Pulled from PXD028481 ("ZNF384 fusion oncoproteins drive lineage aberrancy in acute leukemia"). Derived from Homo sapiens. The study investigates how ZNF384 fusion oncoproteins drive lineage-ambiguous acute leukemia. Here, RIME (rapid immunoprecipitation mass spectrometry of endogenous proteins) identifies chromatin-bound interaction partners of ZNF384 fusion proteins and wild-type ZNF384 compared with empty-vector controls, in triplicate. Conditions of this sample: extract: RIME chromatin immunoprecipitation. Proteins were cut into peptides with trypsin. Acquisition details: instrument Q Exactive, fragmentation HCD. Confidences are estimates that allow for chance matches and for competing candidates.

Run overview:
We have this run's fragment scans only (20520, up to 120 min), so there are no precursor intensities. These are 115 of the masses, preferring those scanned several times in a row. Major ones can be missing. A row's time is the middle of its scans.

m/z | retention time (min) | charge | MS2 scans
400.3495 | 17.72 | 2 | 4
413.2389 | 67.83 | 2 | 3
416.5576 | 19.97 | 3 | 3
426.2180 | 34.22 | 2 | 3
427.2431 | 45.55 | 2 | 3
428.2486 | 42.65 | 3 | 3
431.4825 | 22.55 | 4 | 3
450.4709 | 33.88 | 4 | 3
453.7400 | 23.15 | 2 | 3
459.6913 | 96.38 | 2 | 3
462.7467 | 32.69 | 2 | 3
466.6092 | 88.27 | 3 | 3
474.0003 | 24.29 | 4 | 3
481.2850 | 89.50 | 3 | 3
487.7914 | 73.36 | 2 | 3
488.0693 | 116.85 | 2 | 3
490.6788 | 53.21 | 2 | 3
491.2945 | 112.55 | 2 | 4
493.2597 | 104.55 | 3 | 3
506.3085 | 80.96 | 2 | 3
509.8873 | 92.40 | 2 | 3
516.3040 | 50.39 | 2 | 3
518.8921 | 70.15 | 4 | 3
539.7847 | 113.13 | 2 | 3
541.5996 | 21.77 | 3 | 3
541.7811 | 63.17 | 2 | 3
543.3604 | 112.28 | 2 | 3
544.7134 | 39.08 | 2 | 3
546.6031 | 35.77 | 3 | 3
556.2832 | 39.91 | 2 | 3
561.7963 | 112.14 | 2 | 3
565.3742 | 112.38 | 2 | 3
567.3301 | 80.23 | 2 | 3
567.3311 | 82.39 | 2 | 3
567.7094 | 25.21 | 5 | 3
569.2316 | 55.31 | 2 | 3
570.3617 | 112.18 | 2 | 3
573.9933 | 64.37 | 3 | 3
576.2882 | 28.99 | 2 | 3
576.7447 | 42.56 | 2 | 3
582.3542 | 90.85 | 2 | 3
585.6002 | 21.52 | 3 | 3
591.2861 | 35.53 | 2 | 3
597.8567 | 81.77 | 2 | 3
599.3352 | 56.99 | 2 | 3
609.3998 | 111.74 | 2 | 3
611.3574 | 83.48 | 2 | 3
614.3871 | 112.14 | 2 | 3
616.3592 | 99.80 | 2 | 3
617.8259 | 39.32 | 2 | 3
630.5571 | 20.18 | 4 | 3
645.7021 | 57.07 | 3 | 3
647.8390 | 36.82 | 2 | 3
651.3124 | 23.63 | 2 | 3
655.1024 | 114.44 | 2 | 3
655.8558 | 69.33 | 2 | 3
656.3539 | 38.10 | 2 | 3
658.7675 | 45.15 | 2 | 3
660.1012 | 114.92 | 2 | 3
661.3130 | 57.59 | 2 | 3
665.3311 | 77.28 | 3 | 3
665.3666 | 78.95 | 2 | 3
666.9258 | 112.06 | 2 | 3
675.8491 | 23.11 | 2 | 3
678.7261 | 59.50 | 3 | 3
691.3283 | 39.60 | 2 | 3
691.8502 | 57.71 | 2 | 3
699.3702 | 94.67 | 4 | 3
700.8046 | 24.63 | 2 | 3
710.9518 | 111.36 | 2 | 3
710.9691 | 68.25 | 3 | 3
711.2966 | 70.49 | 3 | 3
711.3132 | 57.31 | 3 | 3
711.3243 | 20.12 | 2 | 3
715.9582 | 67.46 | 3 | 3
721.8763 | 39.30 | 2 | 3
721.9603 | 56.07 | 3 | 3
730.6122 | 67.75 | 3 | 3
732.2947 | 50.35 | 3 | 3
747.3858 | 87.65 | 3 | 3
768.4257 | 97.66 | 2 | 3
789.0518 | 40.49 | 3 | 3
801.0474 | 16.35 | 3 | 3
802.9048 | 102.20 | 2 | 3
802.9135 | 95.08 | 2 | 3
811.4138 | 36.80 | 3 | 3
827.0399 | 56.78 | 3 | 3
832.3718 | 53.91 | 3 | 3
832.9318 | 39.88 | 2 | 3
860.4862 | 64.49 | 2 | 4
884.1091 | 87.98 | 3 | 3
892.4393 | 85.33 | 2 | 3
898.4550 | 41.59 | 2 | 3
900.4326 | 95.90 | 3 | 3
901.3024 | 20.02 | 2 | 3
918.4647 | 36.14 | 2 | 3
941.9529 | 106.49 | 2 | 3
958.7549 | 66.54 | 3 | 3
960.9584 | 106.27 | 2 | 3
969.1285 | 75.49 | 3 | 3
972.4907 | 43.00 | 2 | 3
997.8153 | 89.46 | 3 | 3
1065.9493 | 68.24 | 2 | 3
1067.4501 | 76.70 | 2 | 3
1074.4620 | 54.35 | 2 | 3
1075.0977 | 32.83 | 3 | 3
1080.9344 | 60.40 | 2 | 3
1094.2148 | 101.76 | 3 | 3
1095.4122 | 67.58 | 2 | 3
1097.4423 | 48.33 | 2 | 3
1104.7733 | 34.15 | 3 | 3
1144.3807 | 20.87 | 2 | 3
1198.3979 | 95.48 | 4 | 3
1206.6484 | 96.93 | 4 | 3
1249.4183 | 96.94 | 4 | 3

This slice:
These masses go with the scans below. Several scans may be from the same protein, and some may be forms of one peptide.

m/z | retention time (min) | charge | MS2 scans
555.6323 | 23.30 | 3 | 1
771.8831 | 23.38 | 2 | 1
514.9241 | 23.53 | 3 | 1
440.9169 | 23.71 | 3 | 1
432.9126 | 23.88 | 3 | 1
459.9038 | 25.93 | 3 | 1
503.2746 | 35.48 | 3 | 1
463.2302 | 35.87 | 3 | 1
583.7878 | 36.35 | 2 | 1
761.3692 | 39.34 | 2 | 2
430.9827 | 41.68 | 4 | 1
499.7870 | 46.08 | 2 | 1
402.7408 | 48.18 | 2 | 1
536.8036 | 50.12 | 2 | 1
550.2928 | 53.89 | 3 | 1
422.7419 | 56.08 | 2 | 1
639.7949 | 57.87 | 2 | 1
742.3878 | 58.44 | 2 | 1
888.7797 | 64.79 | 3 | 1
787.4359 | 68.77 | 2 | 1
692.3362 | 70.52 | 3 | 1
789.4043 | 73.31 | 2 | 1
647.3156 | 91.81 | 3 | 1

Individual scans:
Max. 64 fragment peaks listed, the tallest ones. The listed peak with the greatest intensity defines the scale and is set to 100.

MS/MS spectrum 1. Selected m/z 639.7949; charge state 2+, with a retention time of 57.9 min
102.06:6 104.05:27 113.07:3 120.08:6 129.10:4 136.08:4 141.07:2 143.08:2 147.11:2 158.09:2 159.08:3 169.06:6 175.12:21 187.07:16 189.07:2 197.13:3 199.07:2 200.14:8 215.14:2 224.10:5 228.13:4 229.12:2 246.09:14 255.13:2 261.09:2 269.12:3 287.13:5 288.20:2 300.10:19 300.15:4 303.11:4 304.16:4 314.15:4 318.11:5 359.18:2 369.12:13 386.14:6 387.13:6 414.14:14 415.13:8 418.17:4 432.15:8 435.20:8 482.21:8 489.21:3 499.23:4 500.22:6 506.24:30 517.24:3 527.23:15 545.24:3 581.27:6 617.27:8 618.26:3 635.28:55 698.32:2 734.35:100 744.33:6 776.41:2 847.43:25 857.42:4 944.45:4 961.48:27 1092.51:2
Ranking:
1) EGMNIVEAMER: 0.99
From: Peptidyl-prolyl cis-trans isomerase A (PPIA, P62937)
Annotated peaks:
175.12 y1
304.16 y2
435.20 y3
506.24 y4
635.28 y5
734.35 y6
847.43 y7
961.48 y8
1092.51 y9
187.07 b2
318.11 b3
432.15 b4
545.24 b5
158.09 y1-17
287.13 y2-17
418.17 y3-17
489.21 y4-17
617.27 y5-18
944.45 y8-17
169.06 b2-18
300.10 b3-18
414.14 b4-18
415.13 b4-17
527.23 b5-18
102.06 a1
159.08 a2
517.24 a5
189.07 int. GM
200.14 int. NI-28
228.13 int. NI
229.12 int. VE
246.09 int. MN
261.09 int. ME
300.15 int. VEA
303.11 int. GMN
359.18 int. MNI
104.05 Imm-M

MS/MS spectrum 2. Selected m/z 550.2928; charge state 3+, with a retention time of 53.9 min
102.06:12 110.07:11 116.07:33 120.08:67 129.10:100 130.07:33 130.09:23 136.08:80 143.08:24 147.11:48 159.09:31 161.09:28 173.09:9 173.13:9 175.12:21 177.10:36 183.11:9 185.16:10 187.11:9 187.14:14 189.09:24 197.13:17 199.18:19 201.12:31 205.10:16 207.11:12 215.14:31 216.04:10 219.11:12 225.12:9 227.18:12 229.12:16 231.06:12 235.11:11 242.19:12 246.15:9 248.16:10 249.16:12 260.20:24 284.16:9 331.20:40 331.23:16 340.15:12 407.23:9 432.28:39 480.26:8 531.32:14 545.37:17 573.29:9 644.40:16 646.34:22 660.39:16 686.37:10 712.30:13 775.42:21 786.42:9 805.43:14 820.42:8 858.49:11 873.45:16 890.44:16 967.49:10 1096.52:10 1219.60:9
Ranking:
1) STIKTDLDDDITALK: 0.99
From: Parafibromin (CDC73, Q6P1J9)
Annotated peaks:
147.11 y1
260.20 y2
331.23 y3
432.28 y4
545.37 y5
660.39 y6
775.42 y7
890.44 y8
1219.60 y11
189.09 b2
531.32 b5
646.34 b6
129.10 y1-18
130.09 y1-17
242.19 y2-18
284.16 b3-18
161.09 a2

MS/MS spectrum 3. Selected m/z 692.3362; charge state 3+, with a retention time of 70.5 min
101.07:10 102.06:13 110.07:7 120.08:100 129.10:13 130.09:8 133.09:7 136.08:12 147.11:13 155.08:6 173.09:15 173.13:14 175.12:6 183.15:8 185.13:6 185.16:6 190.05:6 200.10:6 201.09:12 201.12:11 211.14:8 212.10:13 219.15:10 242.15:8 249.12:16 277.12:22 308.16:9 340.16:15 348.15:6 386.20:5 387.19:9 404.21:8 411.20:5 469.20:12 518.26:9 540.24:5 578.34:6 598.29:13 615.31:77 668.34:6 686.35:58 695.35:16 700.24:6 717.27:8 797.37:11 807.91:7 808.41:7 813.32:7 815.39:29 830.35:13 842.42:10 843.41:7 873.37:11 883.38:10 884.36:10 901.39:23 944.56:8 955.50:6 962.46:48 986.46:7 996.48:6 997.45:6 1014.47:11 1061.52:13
Ranking:
1) AEDNADTLALVFEAPNQEK: 0.99
From: Proliferating cell nuclear antigen (PCNA, P12004)
Annotated peaks:
147.11 y1
404.21 y3
518.26 y4
615.31 y5
308.16 y5^2
686.35 y6
815.39 y7
962.46 y8
1061.52 y9
201.09 b2
717.27 b7
830.35 b8
901.39 b9
1014.47 b10
129.10 y1-18
130.09 y1-17
386.20 y3-18
387.19 y3-17
598.29 y5-17
668.34 y6-18
797.37 y7-18
700.24 b7-17
813.32 b8-17
883.38 b9-18
884.36 b9-17
997.45 b10-17
173.09 a2
185.13 int. LA
212.10 int. PN
249.12 int. FE-28
277.12 int. FE
340.16 int. PNQ
411.20 int. APNQ
469.20 int. PNQE
101.07 Imm-Q
102.06 Imm-E
120.08 Imm-F

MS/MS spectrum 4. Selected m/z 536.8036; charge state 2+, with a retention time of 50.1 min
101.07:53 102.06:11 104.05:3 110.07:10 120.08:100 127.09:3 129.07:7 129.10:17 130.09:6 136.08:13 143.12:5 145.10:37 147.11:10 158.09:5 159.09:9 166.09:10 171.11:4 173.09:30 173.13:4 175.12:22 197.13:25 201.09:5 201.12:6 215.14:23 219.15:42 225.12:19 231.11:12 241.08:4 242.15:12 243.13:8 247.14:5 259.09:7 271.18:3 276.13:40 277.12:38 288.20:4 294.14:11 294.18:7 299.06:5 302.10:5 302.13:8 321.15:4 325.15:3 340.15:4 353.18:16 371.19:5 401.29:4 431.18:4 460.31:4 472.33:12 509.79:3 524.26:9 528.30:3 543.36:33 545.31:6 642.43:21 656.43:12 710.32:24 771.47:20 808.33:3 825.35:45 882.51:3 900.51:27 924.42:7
Ranking:
1) TAEEVAALIR: 0.99
From: Pre-mRNA-processing-splicing factor 8 (PRPF8, Q6P2Q9)
Annotated peaks:
175.12 y1
288.20 y2
401.29 y3
472.33 y4
543.36 y5
642.43 y6
771.47 y7
900.51 y8
173.09 b2
302.13 b3
431.18 b4
158.09 y1-17
271.18 y2-17
882.51 y8-18
145.10 a2
242.15 int. VAA
371.19 int. EVAA
102.06 Imm-E
Probably co-isolated: FVDGEWYR/2 at m/z 536.25, with b2 247.14, y3 524.26, y5 710.32, y6 825.35, y7 924.42

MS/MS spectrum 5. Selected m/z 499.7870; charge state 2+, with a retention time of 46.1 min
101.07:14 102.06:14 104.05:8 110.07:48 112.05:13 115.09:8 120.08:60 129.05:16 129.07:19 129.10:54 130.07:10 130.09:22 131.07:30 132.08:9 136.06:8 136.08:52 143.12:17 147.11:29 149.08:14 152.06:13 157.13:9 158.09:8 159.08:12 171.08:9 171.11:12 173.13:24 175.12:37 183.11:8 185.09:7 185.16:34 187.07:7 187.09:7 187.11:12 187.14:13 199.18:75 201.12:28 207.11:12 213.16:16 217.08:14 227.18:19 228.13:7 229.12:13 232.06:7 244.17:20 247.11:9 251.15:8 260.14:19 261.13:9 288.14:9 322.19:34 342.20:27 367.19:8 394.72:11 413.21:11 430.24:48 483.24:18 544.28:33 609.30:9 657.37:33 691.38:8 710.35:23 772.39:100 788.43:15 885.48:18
Ranking:
1) LLDLNPASR: 0.99
From: Cell division cycle 7-related protein kinase (CDC7, O00311)
Annotated peaks:
175.12 y1
430.24 y4
544.28 y5
657.37 y6
772.39 y7
885.48 y8
227.18 b2
342.20 b3
158.09 y1-17
413.21 y4-17
207.11 y4-17^2
199.18 a2

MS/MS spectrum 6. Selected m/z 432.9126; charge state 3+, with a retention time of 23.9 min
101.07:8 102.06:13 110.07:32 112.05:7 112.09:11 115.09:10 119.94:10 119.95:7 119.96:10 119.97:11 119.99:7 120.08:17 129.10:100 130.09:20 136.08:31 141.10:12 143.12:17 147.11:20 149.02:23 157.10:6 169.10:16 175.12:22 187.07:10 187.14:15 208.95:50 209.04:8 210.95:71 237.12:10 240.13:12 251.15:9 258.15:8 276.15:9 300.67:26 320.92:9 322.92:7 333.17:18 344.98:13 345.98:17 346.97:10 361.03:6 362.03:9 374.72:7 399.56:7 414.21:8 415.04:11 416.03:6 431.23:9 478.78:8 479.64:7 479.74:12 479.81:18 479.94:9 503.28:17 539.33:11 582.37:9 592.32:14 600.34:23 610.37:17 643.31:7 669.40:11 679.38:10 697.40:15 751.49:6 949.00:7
Ranking:
1) LTRPAASPAVGEK: 0.99
From: CLK4-associating serine/arginine rich protein (CLASRP, Q8N2M8)
Annotated peaks:
147.11 y1
276.15 y2
333.17 y3
503.28 y5
600.34 y6
300.67 y6^2
592.32 y12^2
539.33 b5
610.37 b6
697.40 b7
129.10 y1-18
130.09 y1-17
258.15 y2-18
679.38 b7-18
187.14 a2
582.37 a6
669.40 a7
240.13 int. PAA
102.06 Imm-E
112.09 Imm-R-17

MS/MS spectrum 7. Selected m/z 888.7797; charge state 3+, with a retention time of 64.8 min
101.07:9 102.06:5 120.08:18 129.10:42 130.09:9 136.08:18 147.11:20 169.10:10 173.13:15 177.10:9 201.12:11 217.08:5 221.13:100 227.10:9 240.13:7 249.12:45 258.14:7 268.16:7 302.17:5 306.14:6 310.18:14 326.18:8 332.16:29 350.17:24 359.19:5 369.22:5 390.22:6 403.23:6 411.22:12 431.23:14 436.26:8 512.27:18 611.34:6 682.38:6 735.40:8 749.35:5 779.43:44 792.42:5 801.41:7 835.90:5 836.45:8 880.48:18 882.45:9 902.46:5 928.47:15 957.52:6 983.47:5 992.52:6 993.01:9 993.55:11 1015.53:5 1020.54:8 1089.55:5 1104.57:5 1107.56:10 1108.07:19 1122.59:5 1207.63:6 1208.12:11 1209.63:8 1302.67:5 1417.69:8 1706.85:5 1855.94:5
Ranking:
1) GPGNPVPGPLAPLPDYMSEEKLQ[Deamidated]EK: 0.30
2) GPGN[Deamidated]PVPGPLAPLPDYMSEEKLQEK: 0.15
3) GPGNPVPGPLAPLPDYMSEEKLQEK selected as M+1: 0.10
4) TFTFFFKSLTAGVFREFWEFR selected as M+1: 0.10
5) something else: 0.35
From: Pre-mRNA-processing-splicing factor 8 (PRPF8, Q6P2Q9), if the peptide is right
Annotated peaks (best match):
147.11 y1
749.35 y12^2
957.52 b11
129.10 y1-18
130.09 y1-17
258.14 y2-18
102.06 Imm-E
136.08 Imm-Y

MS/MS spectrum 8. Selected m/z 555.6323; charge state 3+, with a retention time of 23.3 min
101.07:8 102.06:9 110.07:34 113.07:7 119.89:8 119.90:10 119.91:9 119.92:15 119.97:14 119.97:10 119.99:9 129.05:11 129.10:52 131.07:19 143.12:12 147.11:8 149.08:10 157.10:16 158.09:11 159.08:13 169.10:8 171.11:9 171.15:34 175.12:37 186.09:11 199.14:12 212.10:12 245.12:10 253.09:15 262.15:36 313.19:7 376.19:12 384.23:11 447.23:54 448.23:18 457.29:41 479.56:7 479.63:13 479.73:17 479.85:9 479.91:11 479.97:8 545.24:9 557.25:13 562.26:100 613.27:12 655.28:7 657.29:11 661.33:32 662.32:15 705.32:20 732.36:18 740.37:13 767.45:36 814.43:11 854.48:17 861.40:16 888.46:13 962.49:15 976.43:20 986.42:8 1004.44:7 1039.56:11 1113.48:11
Ranking:
1) VVNANQNASPNVPGKR: 0.99
From: MAX gene-associated protein (MGA, Q8IWI9)
Annotated peaks:
175.12 y1
457.29 y4
767.45 y7
854.48 y8
1039.56 y10
199.14 b2
313.19 b3
384.23 b4
740.37 b7
158.09 y1-17
171.15 a2
101.07 Imm-Q

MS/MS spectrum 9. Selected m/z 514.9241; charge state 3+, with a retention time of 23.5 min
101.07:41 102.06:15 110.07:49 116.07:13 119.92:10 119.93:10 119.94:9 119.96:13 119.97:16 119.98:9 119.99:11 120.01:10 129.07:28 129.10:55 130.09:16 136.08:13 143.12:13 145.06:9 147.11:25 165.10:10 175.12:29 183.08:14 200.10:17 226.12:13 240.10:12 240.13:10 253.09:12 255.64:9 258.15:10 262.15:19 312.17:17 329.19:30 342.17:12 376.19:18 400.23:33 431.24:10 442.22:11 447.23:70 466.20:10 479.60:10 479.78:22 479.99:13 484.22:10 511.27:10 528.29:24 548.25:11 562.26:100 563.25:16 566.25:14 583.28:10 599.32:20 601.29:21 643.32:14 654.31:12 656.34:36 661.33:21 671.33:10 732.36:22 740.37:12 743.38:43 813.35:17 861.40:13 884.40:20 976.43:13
Ranking:
1) QQGTSVAQSGAQAPGR: 0.99
From: DNA-binding protein REPIN1 (REPIN1, Q9BWE0)
Annotated peaks:
175.12 y1
329.19 y3
165.10 y3^2
400.23 y4
528.29 y5
599.32 y6
656.34 y7
743.38 y8
601.29 b6
312.17 y3-17
511.27 y5-17
240.10 b2-17
583.28 b6-18
654.31 b7-18
101.07 a1
226.12 int. APG
240.13 int. SVA-18
258.15 int. SVA

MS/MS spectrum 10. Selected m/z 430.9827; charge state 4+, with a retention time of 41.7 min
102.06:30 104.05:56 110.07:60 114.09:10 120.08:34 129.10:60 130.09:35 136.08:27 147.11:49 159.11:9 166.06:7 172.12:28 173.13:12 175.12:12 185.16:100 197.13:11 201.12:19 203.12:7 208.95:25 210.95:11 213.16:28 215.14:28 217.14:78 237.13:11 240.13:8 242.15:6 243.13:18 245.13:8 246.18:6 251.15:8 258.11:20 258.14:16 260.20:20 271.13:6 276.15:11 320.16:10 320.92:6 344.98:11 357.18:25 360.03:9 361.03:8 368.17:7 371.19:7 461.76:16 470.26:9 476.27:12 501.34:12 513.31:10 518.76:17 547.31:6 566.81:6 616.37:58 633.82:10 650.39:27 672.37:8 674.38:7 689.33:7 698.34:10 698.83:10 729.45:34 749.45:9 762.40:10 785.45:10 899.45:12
Ranking:
1) LVLEMVHHNTASLEK: 0.99
From: Tyrosine-protein kinase BAZ1B (BAZ1B, Q9UIG0)
Annotated peaks:
147.11 y1
276.15 y2
476.27 y4
547.31 y5
762.40 y7
899.45 y8
518.76 y9^2
633.82 y11^2
698.34 y12^2
213.16 b2
129.10 y1-18
130.09 y1-17
258.14 y2-18
689.33 y12-18^2
185.16 a2
368.17 int. MVH
102.06 Imm-E
104.05 Imm-M
110.07 Imm-H
698.83 y12^2+i

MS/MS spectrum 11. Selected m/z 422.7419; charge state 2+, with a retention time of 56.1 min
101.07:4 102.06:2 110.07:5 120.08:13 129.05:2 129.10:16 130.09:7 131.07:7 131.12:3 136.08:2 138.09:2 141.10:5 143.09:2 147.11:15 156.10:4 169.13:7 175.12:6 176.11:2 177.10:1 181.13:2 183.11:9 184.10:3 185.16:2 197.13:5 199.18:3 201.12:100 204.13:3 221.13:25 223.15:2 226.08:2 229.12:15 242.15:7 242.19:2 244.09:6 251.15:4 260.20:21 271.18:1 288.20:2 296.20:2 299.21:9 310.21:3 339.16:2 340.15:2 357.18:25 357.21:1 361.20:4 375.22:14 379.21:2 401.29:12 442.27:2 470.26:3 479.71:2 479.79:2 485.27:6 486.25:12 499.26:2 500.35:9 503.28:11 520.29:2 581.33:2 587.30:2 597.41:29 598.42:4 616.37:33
Ranking:
1) DLLQDLK: 0.98
From: Parafibromin (CDC73, Q6P1J9) (or a close relative)
Annotated peaks:
147.11 y1
260.20 y2
375.22 y3
503.28 y4
616.37 y5
229.12 b2
470.26 b4
129.10 y1-18
130.09 y1-17
242.19 y2-18
357.21 y3-18
485.27 y4-18
486.25 y4-17
201.12 a2
442.27 a4
242.15 int. LQ
244.09 int. QD
357.18 int. LQD
101.07 Imm-Q

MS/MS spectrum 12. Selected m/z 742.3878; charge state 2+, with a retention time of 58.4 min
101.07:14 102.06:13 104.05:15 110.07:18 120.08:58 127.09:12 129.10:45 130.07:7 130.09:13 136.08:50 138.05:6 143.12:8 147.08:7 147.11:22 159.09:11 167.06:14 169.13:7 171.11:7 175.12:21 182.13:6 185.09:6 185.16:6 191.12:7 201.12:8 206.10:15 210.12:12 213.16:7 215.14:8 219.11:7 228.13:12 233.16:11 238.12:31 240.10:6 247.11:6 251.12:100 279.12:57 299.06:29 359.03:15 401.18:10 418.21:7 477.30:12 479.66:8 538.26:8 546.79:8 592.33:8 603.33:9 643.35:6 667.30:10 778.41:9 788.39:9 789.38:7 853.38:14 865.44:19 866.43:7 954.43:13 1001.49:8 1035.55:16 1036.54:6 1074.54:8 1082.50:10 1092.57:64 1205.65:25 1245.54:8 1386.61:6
Ranking:
1) MFIGGLSWDTTKK: 0.99
From: Heterogeneous nuclear ribonucleoprotein D0 (HNRNPD, Q14103)
Annotated peaks:
147.11 y1
477.30 y4
592.33 y5
778.41 y6
865.44 y7
1035.55 y9
1092.57 y10
546.79 y10^2
1205.65 y11
603.33 y11^2
279.12 b2
129.10 y1-18
130.09 y1-17
1074.54 y10-18
251.12 a2
143.12 int. IG-28
171.11 int. IG
201.12 int. LS
228.13 int. IGG
104.05 Imm-M
120.08 Imm-F
159.09 Imm-W

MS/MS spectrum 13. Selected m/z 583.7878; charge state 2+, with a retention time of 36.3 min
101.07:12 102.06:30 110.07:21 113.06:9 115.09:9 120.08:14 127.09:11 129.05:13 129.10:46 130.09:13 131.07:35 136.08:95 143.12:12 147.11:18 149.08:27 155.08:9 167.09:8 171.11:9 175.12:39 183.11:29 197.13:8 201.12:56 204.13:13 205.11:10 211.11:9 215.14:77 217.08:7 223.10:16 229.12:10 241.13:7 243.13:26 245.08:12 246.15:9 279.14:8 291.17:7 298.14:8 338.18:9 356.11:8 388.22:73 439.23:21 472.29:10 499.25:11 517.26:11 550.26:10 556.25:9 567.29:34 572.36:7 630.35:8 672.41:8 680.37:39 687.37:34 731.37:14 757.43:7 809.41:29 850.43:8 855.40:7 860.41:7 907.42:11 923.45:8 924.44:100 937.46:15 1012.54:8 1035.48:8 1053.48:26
Ranking:
1) EVSYGLEPSGK selected as M+1: 0.90
From: Homeobox protein Hox-C11 (HOXC11, O43248)
Annotated peaks:
147.11 y1
204.13 y2
291.17 y3
388.22 y4
517.26 y5
630.35 y6
687.37 y7
850.43 y8
937.46 y9
229.12 b2
129.10 y1-18
130.09 y1-17
499.25 y5-18
211.11 b2-18
298.14 b3-18
102.06 a1
201.12 a2
136.08 Imm-Y

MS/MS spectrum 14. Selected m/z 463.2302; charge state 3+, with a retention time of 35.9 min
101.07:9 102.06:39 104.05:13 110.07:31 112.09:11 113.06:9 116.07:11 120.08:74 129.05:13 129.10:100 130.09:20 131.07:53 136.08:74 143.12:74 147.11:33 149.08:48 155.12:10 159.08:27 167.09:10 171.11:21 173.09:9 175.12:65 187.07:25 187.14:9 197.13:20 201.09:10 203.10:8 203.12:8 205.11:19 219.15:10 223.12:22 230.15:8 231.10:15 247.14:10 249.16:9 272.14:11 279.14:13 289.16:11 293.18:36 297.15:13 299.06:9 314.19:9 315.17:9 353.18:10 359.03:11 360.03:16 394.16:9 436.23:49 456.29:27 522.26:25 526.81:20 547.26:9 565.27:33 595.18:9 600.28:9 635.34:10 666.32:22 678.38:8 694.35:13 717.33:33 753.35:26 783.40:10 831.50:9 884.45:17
Ranking:
1) KTEYISTEFNR: 0.90
From: RNA polymerase II-associated factor 1 homolog (PAF1, Q8N7H5)
Annotated peaks:
175.12 y1
289.16 y2
436.23 y3
565.27 y4
666.32 y5
753.35 y6
230.15 b2
522.26 b4
635.34 b5
272.14 y2-17
547.26 y4-18
353.18 b6-17^2
694.35 prec^2
394.16 int. TEY
102.06 Imm-E
112.09 Imm-R-17
120.08 Imm-F
136.08 Imm-Y

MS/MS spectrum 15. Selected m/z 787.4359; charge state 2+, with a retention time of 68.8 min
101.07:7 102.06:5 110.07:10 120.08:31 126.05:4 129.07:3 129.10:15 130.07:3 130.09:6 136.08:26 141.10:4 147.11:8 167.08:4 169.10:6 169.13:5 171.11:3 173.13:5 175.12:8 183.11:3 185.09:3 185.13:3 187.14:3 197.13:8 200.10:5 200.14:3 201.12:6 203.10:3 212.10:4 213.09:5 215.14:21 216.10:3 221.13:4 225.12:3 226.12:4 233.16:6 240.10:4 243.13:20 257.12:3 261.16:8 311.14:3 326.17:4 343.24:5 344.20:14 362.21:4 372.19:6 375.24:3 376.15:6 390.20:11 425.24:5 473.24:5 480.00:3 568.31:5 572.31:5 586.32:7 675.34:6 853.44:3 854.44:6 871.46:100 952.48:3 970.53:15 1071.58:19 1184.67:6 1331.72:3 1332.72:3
Ranking:
1) EIFLTVPVGGGESLR: 0.99
From: Borealin (CDCA8, Q53HL2)
Annotated peaks:
175.12 y1
375.24 y3
675.34 y7
871.46 y9
970.53 y10
1071.58 y11
1184.67 y12
1331.72 y13
243.13 b2
390.20 b3
854.44 y9-17
225.12 b2-18
372.19 b3-18
586.32 b5-18
102.06 a1
215.14 a2
362.21 a3
169.13 int. VP-28
173.13 int. TV-28
183.11 int. TV-18
197.13 int. VP
201.12 int. TV
233.16 int. IF-28
261.16 int. IF
120.08 Imm-F
1332.72 y13+i

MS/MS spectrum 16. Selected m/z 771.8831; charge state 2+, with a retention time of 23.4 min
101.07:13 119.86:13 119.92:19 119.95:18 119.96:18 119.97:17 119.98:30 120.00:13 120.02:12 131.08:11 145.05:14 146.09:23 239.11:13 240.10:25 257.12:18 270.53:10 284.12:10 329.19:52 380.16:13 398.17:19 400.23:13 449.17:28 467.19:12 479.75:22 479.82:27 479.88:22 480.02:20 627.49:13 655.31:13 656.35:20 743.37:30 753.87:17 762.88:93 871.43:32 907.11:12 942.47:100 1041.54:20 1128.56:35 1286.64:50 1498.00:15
Same neutral mass as scan 9, at another charge and at about the same time. The peaks in common include scan 9's y3, y4, y7 and y8.
Ranking:
1) QQGTSVAQSGAQAPGR: 0.99
From: DNA-binding protein REPIN1 (REPIN1, Q9BWE0)
Annotated peaks:
329.19 y3
400.23 y4
656.35 y7
743.37 y8
871.43 y9
942.47 y10
1041.54 y11
1128.56 y12
1286.64 y14
257.12 b2
239.11 b2-18
240.10 b2-17
398.17 b4-17
101.07 a1
762.88 prec-18^2

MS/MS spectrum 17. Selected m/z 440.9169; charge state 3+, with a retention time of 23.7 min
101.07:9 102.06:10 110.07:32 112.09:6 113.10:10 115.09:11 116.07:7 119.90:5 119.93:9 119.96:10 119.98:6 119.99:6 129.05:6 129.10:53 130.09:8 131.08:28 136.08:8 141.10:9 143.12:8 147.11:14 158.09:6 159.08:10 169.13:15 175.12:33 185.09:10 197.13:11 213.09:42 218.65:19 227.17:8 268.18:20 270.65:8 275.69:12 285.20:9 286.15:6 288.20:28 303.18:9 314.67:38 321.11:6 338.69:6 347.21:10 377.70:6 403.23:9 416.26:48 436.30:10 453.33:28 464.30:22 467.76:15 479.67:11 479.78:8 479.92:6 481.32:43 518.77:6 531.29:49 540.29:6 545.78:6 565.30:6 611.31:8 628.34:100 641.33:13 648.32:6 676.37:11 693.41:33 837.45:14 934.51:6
Ranking:
1) KRPVPDPDLQR: 0.99
From: CXXC-type zinc finger protein 1 (CXXC1, Q9P0U4)
Annotated peaks:
175.12 y1
303.18 y2
416.26 y3
531.29 y4
628.34 y5
314.67 y5^2
518.77 y9^2
285.20 b2
481.32 b4
693.41 b6
347.21 b6^2
158.09 y1-17
286.15 y2-17
611.31 y5-17
268.18 b2-17
464.30 b4-17
676.37 b6-17
338.69 b6-17^2
565.30 b10-17^2
453.33 a4
169.13 int. PV-28
185.09 int. PD-28
197.13 int. PV
213.09 int. PD
101.07 Imm-Q
112.09 Imm-R-17

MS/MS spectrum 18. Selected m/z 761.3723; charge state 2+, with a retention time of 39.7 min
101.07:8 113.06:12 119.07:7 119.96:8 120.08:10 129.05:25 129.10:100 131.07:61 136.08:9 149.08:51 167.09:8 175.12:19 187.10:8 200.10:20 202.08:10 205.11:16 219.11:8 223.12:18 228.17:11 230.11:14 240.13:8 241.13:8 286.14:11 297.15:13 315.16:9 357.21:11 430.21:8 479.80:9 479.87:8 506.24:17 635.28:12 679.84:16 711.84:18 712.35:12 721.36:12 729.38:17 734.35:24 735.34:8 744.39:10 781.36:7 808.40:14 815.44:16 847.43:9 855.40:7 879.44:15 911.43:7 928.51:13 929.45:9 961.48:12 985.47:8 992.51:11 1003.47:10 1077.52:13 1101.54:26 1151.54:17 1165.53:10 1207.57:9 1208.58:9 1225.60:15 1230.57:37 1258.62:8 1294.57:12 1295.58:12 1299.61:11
Relative to scan 1, the neutral mass is about 243.15 Da heavier. Recurring here: that scan's y1, y4, y5, y6, y7 and y8.
Ranking:
1) VKEGM[Oxidation]NIVEAMER: 0.99
From: Peptidyl-prolyl cis-trans isomerase A (PPIA, P62937)
Annotated peaks:
175.12 y1
506.24 y4
635.28 y5
734.35 y6
847.43 y7
961.48 y8
1165.53 y10
1294.57 y11
711.84 y12^2
228.17 b2
357.21 b3
1101.54 y10-64
1230.57 y11-64
679.84 y12-64^2
729.38 prec-64^2
1295.58 y11+i

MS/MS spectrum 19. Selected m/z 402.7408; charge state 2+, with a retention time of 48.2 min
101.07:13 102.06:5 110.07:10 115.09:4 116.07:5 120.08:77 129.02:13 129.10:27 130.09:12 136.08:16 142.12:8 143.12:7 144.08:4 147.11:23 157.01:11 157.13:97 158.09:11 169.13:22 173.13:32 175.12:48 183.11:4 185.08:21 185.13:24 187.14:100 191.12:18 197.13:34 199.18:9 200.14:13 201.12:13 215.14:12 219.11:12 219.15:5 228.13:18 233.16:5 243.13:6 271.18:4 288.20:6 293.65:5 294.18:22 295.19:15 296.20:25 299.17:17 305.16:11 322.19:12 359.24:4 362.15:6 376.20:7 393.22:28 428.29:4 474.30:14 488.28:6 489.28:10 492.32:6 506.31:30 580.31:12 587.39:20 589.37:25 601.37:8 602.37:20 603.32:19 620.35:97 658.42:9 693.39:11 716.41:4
Ranking:
1) ALNLAFR: 0.95
From: Histone lysine demethylase PHF8 (PHF8, Q9UPP1)
Annotated peaks:
175.12 y1
322.19 y2
506.31 y4
620.35 y5
185.13 b2
299.17 b3
158.09 y1-17
305.16 y2-17
376.20 y3-17
489.28 y4-17
716.41 y6-17
157.13 a2
271.18 a3
120.08 Imm-F

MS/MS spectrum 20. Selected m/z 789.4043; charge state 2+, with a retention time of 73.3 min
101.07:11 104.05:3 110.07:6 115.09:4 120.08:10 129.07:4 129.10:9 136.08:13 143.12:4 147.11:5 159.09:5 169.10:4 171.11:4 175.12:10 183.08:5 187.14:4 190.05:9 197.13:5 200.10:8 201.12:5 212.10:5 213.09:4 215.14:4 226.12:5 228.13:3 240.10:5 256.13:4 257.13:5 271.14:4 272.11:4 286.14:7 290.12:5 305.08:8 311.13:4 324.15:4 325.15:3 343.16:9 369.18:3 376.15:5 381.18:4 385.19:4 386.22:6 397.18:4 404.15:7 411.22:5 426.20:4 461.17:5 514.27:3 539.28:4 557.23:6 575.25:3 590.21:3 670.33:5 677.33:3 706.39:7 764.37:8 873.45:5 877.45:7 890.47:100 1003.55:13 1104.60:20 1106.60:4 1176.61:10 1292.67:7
Ranking:
1) DGLGMTLPSPSFTVR: 0.99
From: Histone lysine demethylase PHF8 (PHF8, Q9UPP1)
Annotated peaks:
175.12 y1
706.39 y6
890.47 y8
1003.55 y9
1104.60 y10
1292.67 y12
286.14 b3
343.16 b4
575.25 b6
873.45 y8-17
325.15 b4-18
557.23 b6-18
670.33 b7-18
143.12 int. GL-28
171.11 int. GL
187.14 int. TL-28
197.13 int. TL-18
201.12 int. TV
215.14 int. TL
228.13 int. GLG
272.11 int. GMT-18
290.12 int. GMT
104.05 Imm-M
120.08 Imm-F

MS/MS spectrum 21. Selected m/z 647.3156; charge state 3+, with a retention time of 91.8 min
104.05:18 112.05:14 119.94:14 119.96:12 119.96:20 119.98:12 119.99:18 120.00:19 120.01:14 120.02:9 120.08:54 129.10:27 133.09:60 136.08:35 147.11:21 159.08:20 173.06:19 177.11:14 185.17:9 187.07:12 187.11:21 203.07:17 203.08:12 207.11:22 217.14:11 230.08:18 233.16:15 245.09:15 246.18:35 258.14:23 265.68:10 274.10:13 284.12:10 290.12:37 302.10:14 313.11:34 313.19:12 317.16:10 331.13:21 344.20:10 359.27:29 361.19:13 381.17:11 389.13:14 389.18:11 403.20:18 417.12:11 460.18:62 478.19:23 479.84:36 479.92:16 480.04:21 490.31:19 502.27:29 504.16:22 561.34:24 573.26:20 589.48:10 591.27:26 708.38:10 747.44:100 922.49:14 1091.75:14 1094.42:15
Ranking:
1) DGGTFISDADDVVSAMIVK: 0.99
From: Protein IWS1 homolog (IWS1, Q96ST2)
Annotated peaks:
147.11 y1
246.18 y2
359.27 y3
490.31 y4
561.34 y5
747.44 y7
173.06 b2
230.08 b3
331.13 b4
478.19 b5
591.27 b6
1094.42 b11
129.10 y1-18
313.11 b4-18
460.18 b5-18
573.26 b6-18
258.14 int. VSA
274.10 int. SDA
290.12 int. SAM
302.10 int. DAD
344.20 int. MIV
389.13 int. SDAD
389.18 int. VSAM
403.20 int. SAMI
417.12 int. DADD
104.05 Imm-M
120.08 Imm-F

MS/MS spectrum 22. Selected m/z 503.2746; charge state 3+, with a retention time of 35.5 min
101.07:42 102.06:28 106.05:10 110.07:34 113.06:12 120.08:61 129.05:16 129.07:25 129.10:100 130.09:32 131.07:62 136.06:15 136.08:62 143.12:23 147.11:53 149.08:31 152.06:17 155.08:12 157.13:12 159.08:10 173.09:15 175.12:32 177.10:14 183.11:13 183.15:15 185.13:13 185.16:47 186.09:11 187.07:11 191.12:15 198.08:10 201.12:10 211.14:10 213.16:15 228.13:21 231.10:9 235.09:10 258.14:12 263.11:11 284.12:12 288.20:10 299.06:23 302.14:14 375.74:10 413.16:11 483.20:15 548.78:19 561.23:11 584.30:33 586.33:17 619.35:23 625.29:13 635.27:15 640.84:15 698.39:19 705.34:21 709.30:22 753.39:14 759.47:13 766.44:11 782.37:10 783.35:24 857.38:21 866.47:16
Ranking:
1) GAVIATELKNNSYK: 0.99
From: Eukaryotic translation initiation factor 3 subunit D (EIF3D, O15371)
Annotated peaks:
147.11 y1
625.29 y5
753.39 y6
866.47 y7
548.78 y9^2
584.30 y10^2
640.84 y11^2
129.07 b2
228.13 b3
129.10 y1-18
130.09 y1-17
101.07 a2
284.12 int. ATE-18
302.14 int. ATE
102.06 Imm-E
136.08 Imm-Y

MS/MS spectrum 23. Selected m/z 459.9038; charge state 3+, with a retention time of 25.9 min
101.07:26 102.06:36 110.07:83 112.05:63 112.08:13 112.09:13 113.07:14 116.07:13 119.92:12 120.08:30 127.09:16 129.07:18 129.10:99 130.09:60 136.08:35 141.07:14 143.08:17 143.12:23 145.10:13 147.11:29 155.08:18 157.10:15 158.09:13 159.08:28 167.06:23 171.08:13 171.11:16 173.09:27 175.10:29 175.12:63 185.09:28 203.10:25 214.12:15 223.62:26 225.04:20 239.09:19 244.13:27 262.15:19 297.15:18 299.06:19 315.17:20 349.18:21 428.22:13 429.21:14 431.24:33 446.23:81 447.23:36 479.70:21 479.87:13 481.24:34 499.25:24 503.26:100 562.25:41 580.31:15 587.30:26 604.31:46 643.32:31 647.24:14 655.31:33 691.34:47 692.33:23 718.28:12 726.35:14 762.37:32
Ranking:
1) TTTAAAVASTGPSSR: 0.99
From: Microtubule-associated protein 4 (MAP4, P27816)
Annotated peaks:
175.12 y1
262.15 y2
349.18 y3
446.23 y4
223.62 y4^2
503.26 y5
604.31 y6
691.34 y7
762.37 y8
203.10 b2
158.09 y1-17
429.21 y4-17
185.09 b2-18
428.22 b5-18
499.25 b6-18
175.10 a2
214.12 int. AAA
244.13 int. TAA
315.17 int. TAAA
112.09 Imm-R-17

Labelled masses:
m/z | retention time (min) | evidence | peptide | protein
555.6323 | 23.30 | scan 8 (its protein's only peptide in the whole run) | VVNANQNASPNVPGKR | MGA (rests on one peptide)
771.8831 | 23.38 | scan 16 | QQGTSVAQSGAQAPGR | REPIN1
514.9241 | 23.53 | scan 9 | QQGTSVAQSGAQAPGR | REPIN1
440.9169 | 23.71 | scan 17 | KRPVPDPDLQR | CXXC1
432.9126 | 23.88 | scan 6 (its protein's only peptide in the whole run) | LTRPAASPAVGEK | CLASRP (rests on one peptide)
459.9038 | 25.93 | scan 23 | TTTAAAVASTGPSSR | MAP4
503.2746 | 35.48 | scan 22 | GAVIATELKNNSYK | EIF3D
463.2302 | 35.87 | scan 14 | KTEYISTEFNR | PAF1
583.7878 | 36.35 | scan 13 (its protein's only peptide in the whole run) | EVSYGLEPSGK selected as M+1 | HOXC11 (rests on one peptide)
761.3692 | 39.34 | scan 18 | VKEGM[Oxidation]NIVEAMER | PPIA
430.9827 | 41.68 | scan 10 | LVLEMVHHNTASLEK | BAZ1B
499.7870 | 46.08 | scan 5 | LLDLNPASR | CDC7
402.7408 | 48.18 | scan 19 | ALNLAFR | PHF8
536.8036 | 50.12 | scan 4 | TAEEVAALIR | PRPF8
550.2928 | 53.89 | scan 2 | STIKTDLDDDITALK | CDC73
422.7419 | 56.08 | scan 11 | DLLQDLK | CDC73 (or a close relative)
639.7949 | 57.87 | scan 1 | EGMNIVEAMER | PPIA
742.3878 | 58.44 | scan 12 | MFIGGLSWDTTKK | HNRNPD
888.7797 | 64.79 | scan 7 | GPGNPVPGPLAPLPDYMSEEKLQ[Deamidated]EK (only a guess) | PRPF8, if the peptide is right
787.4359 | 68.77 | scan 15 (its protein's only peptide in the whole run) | EIFLTVPVGGGESLR | CDCA8 (rests on one peptide)
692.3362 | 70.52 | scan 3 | AEDNADTLALVFEAPNQEK | PCNA
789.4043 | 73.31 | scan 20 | DGLGMTLPSPSFTVR | PHF8
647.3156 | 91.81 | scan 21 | DGGTFISDADDVVSAMIVK | IWS1

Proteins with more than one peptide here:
- Scans 1 and 18: 2 peptides of Peptidyl-prolyl cis-trans isomerase A (PPIA, P62937). These scans cover residues 132-144 of its 165 residues.
- Scans 2 and 11: 2 peptides of Parafibromin (CDC73, Q6P1J9). These scans cover residues 195-209 and 379-385 of its 531 residues. 1 of the peptides could also come from a close relative.
- Scans 19 and 20: 2 peptides of Histone lysine demethylase PHF8 (PHF8, Q9UPP1). These scans cover residues 167-181 and 435-441 of its 1060 residues.